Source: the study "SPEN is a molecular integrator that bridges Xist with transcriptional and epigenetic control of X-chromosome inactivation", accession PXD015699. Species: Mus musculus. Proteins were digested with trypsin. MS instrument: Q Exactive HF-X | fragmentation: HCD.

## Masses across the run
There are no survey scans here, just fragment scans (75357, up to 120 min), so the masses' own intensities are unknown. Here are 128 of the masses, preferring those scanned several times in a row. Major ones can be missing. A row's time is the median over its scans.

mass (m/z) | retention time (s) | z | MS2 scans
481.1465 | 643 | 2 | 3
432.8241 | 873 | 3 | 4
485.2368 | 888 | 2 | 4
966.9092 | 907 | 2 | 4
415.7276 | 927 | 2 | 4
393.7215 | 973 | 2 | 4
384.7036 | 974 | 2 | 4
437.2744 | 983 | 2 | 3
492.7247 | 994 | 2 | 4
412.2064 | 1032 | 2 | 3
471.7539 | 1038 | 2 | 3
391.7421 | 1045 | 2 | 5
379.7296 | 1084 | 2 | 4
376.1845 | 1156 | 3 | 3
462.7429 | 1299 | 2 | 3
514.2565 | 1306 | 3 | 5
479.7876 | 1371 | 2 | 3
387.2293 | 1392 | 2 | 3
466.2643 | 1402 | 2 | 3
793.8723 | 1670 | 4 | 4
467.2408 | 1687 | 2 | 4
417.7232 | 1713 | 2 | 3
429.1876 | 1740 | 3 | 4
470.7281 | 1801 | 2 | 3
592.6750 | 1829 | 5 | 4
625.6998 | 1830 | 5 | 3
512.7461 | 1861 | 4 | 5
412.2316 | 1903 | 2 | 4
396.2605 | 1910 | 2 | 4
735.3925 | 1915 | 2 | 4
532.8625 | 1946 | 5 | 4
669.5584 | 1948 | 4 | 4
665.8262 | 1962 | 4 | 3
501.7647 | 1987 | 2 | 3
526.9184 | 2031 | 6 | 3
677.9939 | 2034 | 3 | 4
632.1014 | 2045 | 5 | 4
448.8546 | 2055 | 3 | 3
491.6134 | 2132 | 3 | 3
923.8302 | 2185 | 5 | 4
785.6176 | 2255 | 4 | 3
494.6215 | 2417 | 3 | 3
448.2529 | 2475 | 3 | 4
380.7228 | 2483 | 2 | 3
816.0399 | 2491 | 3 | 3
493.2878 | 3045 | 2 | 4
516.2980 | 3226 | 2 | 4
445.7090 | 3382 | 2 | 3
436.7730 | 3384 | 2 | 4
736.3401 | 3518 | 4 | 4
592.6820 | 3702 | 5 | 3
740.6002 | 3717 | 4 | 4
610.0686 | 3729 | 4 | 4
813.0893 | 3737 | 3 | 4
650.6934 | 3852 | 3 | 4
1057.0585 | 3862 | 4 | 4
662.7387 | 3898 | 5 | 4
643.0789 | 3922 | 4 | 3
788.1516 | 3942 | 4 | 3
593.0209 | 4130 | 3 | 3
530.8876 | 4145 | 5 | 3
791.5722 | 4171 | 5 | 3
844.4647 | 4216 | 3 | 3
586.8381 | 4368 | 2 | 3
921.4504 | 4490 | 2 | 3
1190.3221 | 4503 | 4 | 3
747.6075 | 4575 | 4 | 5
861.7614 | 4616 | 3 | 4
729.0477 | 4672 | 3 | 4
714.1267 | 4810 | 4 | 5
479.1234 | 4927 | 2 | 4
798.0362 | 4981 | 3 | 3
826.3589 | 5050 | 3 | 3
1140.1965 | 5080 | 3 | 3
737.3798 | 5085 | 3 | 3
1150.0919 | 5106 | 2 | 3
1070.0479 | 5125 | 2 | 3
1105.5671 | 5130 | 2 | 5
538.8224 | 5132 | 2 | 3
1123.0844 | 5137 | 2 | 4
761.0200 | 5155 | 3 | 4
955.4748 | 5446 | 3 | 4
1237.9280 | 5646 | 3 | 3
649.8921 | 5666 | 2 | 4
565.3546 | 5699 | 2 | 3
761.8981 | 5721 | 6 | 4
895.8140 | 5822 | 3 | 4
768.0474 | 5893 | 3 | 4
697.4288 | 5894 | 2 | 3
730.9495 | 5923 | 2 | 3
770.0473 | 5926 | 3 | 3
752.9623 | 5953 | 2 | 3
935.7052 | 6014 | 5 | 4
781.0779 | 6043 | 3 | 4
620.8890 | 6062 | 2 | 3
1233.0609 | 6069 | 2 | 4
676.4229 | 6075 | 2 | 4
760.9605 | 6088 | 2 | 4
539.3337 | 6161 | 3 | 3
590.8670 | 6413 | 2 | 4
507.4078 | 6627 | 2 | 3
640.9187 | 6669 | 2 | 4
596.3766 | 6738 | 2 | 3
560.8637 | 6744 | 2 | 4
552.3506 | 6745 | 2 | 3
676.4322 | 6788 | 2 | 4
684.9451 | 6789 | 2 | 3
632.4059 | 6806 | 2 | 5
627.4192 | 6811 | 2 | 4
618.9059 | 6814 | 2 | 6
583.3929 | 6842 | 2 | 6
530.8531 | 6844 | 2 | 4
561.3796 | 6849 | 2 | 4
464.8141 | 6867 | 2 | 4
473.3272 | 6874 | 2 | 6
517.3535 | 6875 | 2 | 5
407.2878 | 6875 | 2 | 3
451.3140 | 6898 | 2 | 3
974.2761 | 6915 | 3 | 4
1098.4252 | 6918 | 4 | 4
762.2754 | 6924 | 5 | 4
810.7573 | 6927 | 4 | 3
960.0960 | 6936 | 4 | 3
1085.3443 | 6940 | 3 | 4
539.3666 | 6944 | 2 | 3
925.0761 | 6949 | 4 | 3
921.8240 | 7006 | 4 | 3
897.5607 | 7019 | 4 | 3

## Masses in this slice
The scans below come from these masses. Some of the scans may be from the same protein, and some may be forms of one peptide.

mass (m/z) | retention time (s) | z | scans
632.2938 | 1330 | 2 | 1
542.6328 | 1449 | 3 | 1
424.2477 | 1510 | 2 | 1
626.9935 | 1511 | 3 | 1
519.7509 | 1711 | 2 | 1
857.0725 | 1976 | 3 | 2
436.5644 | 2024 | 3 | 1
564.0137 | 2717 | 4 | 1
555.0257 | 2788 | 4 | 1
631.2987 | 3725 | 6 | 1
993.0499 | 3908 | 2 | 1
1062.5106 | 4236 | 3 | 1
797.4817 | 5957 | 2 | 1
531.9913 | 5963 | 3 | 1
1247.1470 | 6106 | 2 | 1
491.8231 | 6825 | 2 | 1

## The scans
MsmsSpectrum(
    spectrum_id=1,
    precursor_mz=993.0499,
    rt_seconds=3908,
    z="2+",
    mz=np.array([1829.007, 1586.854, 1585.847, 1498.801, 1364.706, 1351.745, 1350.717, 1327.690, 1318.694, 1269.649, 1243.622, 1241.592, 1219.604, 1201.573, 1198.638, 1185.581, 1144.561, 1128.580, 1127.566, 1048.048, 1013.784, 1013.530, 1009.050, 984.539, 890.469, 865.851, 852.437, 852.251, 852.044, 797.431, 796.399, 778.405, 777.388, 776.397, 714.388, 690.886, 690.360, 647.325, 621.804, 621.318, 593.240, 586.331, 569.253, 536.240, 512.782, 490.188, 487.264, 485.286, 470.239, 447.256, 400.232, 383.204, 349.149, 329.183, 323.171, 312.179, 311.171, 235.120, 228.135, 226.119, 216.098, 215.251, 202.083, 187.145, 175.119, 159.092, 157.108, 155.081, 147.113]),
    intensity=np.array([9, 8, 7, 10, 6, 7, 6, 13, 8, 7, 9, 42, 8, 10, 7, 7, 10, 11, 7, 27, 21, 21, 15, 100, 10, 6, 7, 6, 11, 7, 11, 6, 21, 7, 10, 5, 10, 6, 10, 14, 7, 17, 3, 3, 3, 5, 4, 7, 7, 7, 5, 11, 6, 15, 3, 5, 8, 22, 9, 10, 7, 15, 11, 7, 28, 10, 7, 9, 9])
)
Identified fragments: y1-H2O 157.11; y1 175.12; int(GSA) 216.10; int(PAG) 226.12; int(LGSA) 329.18; y4-NH3 383.20; y4 400.23; y5-NH3 470.24; y5 487.26; b11-H2O^2+ 512.78; p-NH3^2+ 984.54; y10-NH3 1013.53; y11-NH3 1127.57; b14 1351.75; b16 1585.85; b16 iso1 1586.85; y19 1829.01
Suggested sequence: RGLSLGSAVNSPVLFSPAGR [0.90]
From: Nuclear pore complex protein Nup133 (Nup133, Q8R0G9)

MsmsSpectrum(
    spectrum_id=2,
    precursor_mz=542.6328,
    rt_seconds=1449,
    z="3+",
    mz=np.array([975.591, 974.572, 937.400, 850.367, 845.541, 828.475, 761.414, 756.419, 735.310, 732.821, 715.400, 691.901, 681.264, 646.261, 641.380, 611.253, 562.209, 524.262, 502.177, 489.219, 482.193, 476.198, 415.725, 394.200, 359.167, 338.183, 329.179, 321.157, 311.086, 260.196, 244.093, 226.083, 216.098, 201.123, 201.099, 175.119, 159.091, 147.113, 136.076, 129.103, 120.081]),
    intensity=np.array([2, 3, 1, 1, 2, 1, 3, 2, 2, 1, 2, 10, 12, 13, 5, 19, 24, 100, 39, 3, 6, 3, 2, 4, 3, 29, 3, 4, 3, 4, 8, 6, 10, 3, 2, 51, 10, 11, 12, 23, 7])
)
Identified fragments: y1-H2O 129.10; y1 147.11; a2 216.10; b2-H2O 226.08; b2 244.09; y2 260.20; y11^2+ 641.38; y12^2+ 691.90; y13^2+ 756.42; y7 845.54; y8 974.57
Suggested sequence: NETVAHEDKTKLLK [0.90]
From: Nuclear pore complex protein Nup133 (Nup133, Q8R0G9)

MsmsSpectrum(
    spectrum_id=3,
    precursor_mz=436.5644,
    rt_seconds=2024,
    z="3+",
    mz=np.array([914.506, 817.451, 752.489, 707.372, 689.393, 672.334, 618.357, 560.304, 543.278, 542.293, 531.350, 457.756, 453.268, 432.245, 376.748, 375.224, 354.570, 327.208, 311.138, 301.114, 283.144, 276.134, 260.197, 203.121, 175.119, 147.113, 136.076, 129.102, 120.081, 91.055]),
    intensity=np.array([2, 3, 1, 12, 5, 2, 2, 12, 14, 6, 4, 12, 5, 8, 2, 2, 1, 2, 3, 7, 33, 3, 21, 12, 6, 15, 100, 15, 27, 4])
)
Identified fragments: imm. Y 136.08; y1 175.12; a2 203.12; y8^2+ 457.76; y5 618.36; y6 689.39; y7 817.45; y8 914.51
Suggested sequence: MVYPQADSKLR [0.99]
From: Nuclear pore complex protein Nup133 (Nup133, Q8R0G9)

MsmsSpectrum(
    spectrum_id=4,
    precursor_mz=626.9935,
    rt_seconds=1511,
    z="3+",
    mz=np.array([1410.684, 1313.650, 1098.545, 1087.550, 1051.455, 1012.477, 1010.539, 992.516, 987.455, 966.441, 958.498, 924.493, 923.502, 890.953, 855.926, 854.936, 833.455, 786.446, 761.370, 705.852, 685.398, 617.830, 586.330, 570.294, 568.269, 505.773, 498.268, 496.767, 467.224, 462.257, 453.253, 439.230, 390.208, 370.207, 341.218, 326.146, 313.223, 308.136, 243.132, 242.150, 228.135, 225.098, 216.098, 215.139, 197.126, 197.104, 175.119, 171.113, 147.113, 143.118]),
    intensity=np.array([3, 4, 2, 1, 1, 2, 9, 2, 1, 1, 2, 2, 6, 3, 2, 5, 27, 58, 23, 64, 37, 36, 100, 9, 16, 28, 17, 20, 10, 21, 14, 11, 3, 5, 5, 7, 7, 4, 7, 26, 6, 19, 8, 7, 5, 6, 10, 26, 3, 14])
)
Identified fragments: a2 143.12; y1 147.11; b2 171.11; b3 242.15; a4 313.22; b4 341.22; int(AAVQ) 370.21; y16^3+ 570.29; y13^2+ 705.85; y14-NH3^2+ 761.37; y16^2+ 854.94; y9 958.50; y10 1087.55; y12 1313.65; y13 1410.68
Suggested sequence: VAAVQPPEEGPSRKDGNK [0.90]
From: Eukaryotic translation initiation factor 4B (Eif4b, Q8BGD9)
Probable second peptide in the scan: LESHTVPVQSR (2+), giving y1 175.12; b2 243.13; y3 390.21; b4 467.22; b5 568.27; y5 586.33; y6 685.40; y7 786.45; y8 923.50; y9 1010.54

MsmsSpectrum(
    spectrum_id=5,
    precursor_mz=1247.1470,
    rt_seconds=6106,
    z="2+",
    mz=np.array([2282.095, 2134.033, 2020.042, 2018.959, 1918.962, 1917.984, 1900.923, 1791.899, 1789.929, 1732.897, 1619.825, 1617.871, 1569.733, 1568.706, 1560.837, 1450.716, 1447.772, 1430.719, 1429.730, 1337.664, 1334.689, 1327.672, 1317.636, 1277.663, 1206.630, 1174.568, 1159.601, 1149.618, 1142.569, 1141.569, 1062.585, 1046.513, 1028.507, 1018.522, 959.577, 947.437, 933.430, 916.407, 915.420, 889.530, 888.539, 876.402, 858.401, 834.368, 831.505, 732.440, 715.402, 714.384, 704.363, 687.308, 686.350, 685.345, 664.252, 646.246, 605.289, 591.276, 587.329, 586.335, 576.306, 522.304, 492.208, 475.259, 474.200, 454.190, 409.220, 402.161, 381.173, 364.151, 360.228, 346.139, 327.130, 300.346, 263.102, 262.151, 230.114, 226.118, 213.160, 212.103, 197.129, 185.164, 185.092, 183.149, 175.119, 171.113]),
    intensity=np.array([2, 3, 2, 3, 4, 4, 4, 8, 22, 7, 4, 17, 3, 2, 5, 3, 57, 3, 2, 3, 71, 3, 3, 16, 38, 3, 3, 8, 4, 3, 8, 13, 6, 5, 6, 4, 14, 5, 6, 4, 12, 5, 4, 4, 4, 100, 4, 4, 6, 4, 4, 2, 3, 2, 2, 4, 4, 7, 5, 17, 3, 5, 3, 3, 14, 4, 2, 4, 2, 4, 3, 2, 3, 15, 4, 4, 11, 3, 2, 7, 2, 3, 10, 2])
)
Identified fragments: int(GI) 171.11; y1 175.12; a2 185.16; int(VP) 197.13; int(TQ-H2O) 212.10; b2 213.16; int(TQ) 230.11; y2 262.15; int(FD) 263.10; int(FDT-H2O) 346.14; b3 360.23; int(FDT) 364.15; int(DTQG) 402.16; y3 409.22; b4 475.26; int(FDTQ) 492.21; y4 522.30; b5 576.31; b6-H2O 686.35; b6 704.36; y6 732.44; y7 831.51; b8-H2O 858.40; b8 876.40; y8 888.54; b9-H2O 915.42; b9-NH3 916.41; b9 933.43; y9 959.58; a10 1018.52; b10-H2O 1028.51; b10 1046.51; y10 1062.59; b11-NH3 1142.57; y11 1149.62; b11 1159.60; y12 1206.63; y13 1277.66; y14 1334.69; y15 1447.77; y17 1617.87; y18 1732.90; y19 1789.93; y20 1917.98
Suggested sequence: IVFDTQGDGILGAGSCAGVPILFSR [0.99]
From: Nuclear pore complex protein Nup133 (Nup133, Q8R0G9)

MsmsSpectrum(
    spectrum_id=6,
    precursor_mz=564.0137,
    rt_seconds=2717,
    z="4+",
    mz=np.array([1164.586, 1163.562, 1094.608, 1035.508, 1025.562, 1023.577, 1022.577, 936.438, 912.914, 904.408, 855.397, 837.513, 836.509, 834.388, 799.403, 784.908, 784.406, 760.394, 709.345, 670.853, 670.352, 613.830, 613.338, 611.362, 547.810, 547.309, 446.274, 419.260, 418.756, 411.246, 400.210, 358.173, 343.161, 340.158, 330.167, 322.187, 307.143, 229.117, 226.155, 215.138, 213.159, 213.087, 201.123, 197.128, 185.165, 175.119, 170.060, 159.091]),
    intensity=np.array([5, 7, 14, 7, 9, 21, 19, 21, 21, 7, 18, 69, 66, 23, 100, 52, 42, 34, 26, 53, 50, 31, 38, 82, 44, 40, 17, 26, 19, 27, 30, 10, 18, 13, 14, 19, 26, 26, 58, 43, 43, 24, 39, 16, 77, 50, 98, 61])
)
Identified fragments: imm. W 159.09; y1 175.12; y3 411.25; y14^2+ 855.40; y15-NH3^2+ 904.41; y15^2+ 912.91; y7 936.44; y8 1035.51; y9 1163.56
Suggested sequence: WELDDSSEKQVHSWDVHR [0.90]
From: Nuclear pore complex protein Nup133 (Nup133, Q8R0G9)
Probable second peptide in the scan: VLAGQTLDINMAGEPKPNRPK (4+), giving b2 213.16; y5 611.36; y7 836.51; y9 1022.58; b10 1025.56

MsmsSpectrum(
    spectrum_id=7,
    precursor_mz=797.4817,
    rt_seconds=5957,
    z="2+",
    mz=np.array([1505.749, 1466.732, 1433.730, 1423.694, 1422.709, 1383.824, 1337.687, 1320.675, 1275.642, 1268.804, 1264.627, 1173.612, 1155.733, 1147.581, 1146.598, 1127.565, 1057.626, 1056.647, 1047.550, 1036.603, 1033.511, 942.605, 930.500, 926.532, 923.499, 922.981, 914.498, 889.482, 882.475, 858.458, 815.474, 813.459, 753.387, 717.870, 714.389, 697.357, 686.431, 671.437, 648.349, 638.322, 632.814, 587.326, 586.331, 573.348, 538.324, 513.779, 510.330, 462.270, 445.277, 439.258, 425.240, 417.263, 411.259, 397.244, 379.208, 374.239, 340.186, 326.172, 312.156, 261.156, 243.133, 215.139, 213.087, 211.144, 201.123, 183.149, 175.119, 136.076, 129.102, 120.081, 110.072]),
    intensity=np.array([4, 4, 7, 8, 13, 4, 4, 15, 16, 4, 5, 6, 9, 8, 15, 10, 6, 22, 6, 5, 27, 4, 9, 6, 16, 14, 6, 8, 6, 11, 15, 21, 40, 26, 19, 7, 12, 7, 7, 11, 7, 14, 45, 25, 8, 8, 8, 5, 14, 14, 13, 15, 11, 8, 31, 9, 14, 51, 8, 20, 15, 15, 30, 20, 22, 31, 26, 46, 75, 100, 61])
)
Identified fragments: y1-H2O 129.10; a2 183.15; b2 211.14; y2 261.16; b3 326.17; y3 374.24; a4 411.26; b4 439.26; y4 445.28; a5 510.33; b5 538.32; y6 671.44; y9 942.61; b10 1036.60; y10 1056.65; y12 1268.80; y13 1383.82
Suggested sequence: LPDLVNSAILLALNK [0.99]
From: Nuclear pore complex protein Nup133 (Nup133, Q8R0G9)

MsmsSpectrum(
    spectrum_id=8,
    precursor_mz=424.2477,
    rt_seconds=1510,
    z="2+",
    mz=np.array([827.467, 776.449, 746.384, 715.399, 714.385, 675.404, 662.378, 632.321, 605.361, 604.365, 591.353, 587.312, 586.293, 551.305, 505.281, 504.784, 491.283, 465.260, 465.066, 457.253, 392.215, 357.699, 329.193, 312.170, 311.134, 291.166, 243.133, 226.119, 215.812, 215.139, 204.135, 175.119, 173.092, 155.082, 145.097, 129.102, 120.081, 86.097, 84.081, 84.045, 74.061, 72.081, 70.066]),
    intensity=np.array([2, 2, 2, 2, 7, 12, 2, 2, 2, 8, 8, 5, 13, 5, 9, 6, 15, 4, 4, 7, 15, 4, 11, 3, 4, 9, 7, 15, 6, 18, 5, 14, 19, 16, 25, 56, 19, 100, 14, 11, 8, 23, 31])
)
Identified fragments: imm. V 72.08; imm. T 74.06; imm. K-NH3 84.08; imm. L/I 86.10; y1-H2O 129.10; a2 145.10; b2-H2O 155.08; b2 173.09; y2 204.14; b3-H2O 226.12; y3 291.17; y4 392.22; y5 491.28; y6 604.37; y7 675.40; y8 776.45
Suggested sequence: ATALVTSGK [0.99]
From: Ubiquitin-associated protein 2 (Ubap2, Q91VX2)

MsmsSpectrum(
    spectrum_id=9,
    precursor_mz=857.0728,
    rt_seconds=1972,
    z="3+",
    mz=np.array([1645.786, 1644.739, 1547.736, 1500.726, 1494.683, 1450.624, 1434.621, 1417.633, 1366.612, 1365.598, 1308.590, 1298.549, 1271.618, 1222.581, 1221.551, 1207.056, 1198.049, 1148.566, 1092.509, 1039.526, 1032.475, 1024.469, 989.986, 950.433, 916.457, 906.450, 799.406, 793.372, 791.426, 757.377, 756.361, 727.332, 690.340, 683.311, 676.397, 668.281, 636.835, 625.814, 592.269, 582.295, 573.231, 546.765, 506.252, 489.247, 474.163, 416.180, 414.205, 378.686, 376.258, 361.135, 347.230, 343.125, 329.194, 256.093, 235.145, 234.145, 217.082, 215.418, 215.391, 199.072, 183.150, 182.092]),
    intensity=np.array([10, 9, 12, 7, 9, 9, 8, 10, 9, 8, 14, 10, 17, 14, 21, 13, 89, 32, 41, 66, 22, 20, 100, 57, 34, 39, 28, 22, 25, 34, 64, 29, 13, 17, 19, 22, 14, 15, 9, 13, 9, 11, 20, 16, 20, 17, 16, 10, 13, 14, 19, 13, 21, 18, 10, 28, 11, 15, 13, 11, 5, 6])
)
Identified fragments: b3-H2O 256.09; b4-H2O 343.13; b4 361.14; y3 376.26; b5-H2O 474.16; y9-NH3^2+ 506.25; b6-H2O 573.23; y6 757.38; y16^2+ 916.46; y17^2+ 989.99; y18^2+ 1039.53; y20^2+ 1148.57; y11 1271.62
Suggested sequence: GSESMVFETTTKNETVAHEDKTK [0.90]
From: Nuclear pore complex protein Nup133 (Nup133, Q8R0G9)

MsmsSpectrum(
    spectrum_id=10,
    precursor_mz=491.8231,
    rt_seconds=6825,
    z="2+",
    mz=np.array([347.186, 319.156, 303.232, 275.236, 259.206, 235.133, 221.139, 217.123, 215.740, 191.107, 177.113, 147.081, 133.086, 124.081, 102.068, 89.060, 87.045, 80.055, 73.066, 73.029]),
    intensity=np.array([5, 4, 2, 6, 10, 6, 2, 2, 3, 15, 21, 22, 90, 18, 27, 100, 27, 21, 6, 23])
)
Identified fragments: no ion series assigned
Suggested sequence: unassigned

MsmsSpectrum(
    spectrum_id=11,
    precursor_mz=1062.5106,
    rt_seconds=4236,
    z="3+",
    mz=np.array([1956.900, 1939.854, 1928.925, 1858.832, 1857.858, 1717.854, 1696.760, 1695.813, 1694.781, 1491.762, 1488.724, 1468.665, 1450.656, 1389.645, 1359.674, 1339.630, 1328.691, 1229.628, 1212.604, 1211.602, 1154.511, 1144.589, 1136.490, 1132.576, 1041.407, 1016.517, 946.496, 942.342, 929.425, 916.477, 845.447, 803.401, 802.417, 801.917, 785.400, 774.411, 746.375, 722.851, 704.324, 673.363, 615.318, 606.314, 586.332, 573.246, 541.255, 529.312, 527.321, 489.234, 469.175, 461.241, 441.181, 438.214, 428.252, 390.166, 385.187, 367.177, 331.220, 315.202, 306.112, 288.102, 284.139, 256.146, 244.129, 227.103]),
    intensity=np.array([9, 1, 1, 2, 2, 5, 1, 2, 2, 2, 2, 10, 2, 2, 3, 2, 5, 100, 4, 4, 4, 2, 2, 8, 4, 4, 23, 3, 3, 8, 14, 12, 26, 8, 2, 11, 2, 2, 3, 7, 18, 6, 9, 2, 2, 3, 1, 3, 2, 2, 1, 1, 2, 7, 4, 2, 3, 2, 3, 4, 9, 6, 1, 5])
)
Identified fragments: int(EP) 227.10; int(PW-CO) 256.15; int(PW) 284.14; b3-H2O 288.10; b3 306.11; int(PWT-H2O) 367.18; int(PWT) 385.19; int(PEY) 390.17; int(LGKE) 428.25; a4 441.18; b4 469.18; int(PEYV) 489.23; y5 529.31; y6 586.33; y12-H2O^2+ 606.31; y12^2+ 615.32; y7 673.36; y14^2+ 746.38; y8 774.41; y9 845.45; b16^2+ 929.43; b8 942.34; y10 946.50; y19^2+ 1016.52; b9 1041.41; y11 1132.58; b10-H2O 1136.49; b10 1154.51; y12-H2O 1211.60; y12-NH3 1212.60; y12 1229.63; y13 1328.69; b12 1339.63; b13-H2O 1450.66; b13 1468.67; y14 1491.76; b15 1694.78; y16 1717.85; b17-NH3 1939.85; b17 1956.90
Suggested sequence: SSMYSQEEVLGKEPEYVPWTATSGPSGIR [0.99]
From: Nuclear pore complex protein Nup133 (Nup133, Q8R0G9)

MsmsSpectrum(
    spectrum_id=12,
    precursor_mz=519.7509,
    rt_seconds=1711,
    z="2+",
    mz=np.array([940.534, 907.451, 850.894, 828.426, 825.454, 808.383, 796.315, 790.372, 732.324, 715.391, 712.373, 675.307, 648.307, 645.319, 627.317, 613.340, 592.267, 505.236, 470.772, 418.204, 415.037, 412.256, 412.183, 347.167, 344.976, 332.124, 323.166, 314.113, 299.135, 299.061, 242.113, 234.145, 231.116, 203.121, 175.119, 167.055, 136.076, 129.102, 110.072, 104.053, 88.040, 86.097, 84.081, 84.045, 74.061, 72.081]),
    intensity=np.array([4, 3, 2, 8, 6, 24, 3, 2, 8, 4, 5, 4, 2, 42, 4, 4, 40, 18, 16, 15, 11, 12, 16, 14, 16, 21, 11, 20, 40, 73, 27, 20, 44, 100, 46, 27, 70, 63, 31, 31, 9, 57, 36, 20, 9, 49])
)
Identified fragments: imm. V 72.08; imm. Q-NH3 84.05; imm. K-NH3 84.08; imm. D 88.04; imm. M 104.05; y1-H2O 129.10; imm. Y 136.08; a2 203.12; b2 231.12; y2 234.15; y6^2+ 323.17; int(PQAD) 412.18; y6 645.32; y7-H2O 790.37; y7 808.38; y8 907.45
Suggested sequence: MVYPQADSK [0.98]
From: Nuclear pore complex protein Nup133 (Nup133, Q8R0G9)

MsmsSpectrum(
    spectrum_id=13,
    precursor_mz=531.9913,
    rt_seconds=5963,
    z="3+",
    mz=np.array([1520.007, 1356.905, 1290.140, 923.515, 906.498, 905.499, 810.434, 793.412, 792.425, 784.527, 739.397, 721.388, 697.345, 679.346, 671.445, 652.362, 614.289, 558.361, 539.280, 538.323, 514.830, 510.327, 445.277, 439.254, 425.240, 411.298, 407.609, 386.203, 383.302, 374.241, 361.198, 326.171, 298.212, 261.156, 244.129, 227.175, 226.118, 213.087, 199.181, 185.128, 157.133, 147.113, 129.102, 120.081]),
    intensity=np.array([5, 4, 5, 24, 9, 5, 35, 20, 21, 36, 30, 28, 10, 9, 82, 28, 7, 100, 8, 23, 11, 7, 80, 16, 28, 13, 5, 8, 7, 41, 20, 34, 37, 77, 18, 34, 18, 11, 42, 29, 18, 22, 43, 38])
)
The same neutral mass as scan 7, in a different charge state and at about the same time. Shared peaks include scan 7's b3, b4, b5, y2, y3, y4 and y6.
Identified fragments: y1-H2O 129.10; y1 147.11; int(AI-CO) 157.13; int(AI) 185.13; int(IL-CO) 199.18; int(PD) 213.09; int(IL) 227.18; y2-NH3 244.13; y2 261.16; int(AIL) 298.21; b3 326.17; y3 374.24; int(NSAI) 386.20; int(AILL) 411.30; int(PDLV) 425.24; b4 439.25; y4 445.28; a5 510.33; b5 538.32; int(PDLVN) 539.28; y5 558.36; b6 652.36; y6 671.45; b7-H2O 721.39; b7 739.40; y7 784.53; b8-H2O 792.43; b8-NH3 793.41; b8 810.43; b9-H2O 905.50; b9-NH3 906.50; b9 923.52
Suggested sequence: LPDLVNSAILLALNK [0.98]
From: Nuclear pore complex protein Nup133 (Nup133, Q8R0G9)

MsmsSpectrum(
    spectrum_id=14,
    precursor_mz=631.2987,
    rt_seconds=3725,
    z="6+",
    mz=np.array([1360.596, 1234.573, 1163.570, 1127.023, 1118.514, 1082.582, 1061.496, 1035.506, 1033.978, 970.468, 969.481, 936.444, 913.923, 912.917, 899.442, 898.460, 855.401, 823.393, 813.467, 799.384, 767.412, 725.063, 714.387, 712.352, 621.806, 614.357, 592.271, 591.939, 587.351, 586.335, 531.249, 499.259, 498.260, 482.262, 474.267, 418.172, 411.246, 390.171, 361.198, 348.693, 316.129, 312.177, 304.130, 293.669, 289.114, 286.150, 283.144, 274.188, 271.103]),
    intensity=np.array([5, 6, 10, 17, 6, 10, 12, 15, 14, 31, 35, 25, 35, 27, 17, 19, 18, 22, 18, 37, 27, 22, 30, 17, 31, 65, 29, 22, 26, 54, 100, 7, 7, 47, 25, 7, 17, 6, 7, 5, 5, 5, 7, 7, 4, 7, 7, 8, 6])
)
Relative to scan 6, this peptide measures about 1529.72 Da heavier. Shared peaks include that scan's y3, y7, y8, y9, y14^2+ and y15^2+.
Identified fragments: b4-H2O 271.10; b4 289.11; y2 312.18; y3 411.25; b5-H2O 418.17; y5 712.35; y6 799.38; y20^3+ 823.39; y14^2+ 855.40; y15^2+ 912.92; y7 936.44; y17^2+ 1033.98; y8 1035.51; y18-NH3^2+ 1118.51; y18^2+ 1127.02; y9 1163.57; y20^2+ 1234.57
Suggested sequence: GGSSFYTLTSSNISKWELDDSSEKQVHSWDVHR [0.90]
From: Nuclear pore complex protein Nup133 (Nup133, Q8R0G9)

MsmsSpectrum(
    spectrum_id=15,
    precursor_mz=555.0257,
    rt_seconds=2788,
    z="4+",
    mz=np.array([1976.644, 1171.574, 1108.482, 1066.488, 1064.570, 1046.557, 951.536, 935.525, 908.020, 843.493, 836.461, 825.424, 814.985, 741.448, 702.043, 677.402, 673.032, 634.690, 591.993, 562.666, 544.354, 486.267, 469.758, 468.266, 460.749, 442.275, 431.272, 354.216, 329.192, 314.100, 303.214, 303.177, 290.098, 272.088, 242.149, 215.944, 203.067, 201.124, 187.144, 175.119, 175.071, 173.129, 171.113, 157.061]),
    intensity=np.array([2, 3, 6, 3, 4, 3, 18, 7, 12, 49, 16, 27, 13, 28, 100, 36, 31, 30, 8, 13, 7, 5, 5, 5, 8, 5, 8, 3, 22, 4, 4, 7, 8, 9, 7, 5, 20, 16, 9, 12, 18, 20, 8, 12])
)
Identified fragments: b2-H2O 157.06; b2 175.07; y1 175.12; b3-H2O 272.09; b3 290.10; y2 303.21; y5^2+ 354.22; y3 431.27; y7^2+ 468.27; y4 544.35; y6 836.46; y7 935.53; y8-H2O 1046.56; y8 1064.57
Suggested sequence: SSDQERYSSLEVEYLQKR [0.99]
From: Nuclear pore complex protein Nup133 (Nup133, Q8R0G9)

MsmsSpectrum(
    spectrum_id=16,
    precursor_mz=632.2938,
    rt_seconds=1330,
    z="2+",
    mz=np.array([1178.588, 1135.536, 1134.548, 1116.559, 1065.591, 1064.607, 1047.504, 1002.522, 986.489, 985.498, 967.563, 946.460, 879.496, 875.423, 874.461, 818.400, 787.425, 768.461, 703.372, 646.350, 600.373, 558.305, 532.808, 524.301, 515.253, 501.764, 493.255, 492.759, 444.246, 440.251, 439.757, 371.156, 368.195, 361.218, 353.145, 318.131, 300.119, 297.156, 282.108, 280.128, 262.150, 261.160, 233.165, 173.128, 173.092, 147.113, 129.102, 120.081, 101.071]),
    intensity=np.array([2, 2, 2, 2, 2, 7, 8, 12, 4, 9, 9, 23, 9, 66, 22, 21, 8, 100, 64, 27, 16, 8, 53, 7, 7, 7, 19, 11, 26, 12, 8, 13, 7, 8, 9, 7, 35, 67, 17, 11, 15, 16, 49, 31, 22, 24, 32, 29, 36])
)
Identified fragments: y2 262.15; b3-H2O 300.12; b3 318.13; y3 361.22; b4-H2O 371.16; y11-H2O^2+ 515.25; y6 646.35; y7 703.37; y8 818.40; y9 875.42; y10 946.46; y11 1047.50; y12 1134.55
Suggested sequence: ESTAGDGPSTVSR [0.99]
From: Ubiquitin-associated protein 2 (Ubap2, Q91VX2)

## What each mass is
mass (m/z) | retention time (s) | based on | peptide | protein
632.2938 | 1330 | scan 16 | ESTAGDGPSTVSR | Ubap2
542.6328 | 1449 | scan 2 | NETVAHEDKTKLLK | Nup133
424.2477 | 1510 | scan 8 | ATALVTSGK | Ubap2
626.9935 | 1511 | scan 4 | VAAVQPPEEGPSRKDGNK | Eif4b
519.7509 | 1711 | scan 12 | MVYPQADSK | Nup133
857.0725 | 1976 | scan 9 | GSESMVFETTTKNETVAHEDKTK | Nup133
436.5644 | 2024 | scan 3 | MVYPQADSKLR | Nup133
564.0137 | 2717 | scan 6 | WELDDSSEKQVHSWDVHR | Nup133
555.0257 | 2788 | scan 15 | SSDQERYSSLEVEYLQKR | Nup133
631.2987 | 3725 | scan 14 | GGSSFYTLTSSNISKWELDDSSEKQVHSWDVHR | Nup133
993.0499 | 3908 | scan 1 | RGLSLGSAVNSPVLFSPAGR | Nup133
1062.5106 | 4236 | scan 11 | SSMYSQEEVLGKEPEYVPWTATSGPSGIR | Nup133
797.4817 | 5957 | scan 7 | LPDLVNSAILLALNK | Nup133
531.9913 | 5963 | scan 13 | LPDLVNSAILLALNK | Nup133
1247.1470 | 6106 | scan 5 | IVFDTQGDGILGAGSCAGVPILFSR | Nup133
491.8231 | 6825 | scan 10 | unknown | -

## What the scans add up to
- Scans 1, 2, 3, 5, 6, 7, 9, 11, 12, 13, 14 and 15: 11 peptides of Nuclear pore complex protein Nup133 (Nup133, Q8R0G9). These scans cover residues 34-53, 281-313, 441-465, 497-522, 659-673, 746-774, 787-797 and 825-842 of its 1155 residues.
- Scans 8 and 16: 2 peptides of Ubiquitin-associated protein 2 (Ubap2, Q91VX2). These scans cover residues 468-480 and 798-806 of its 1132 residues.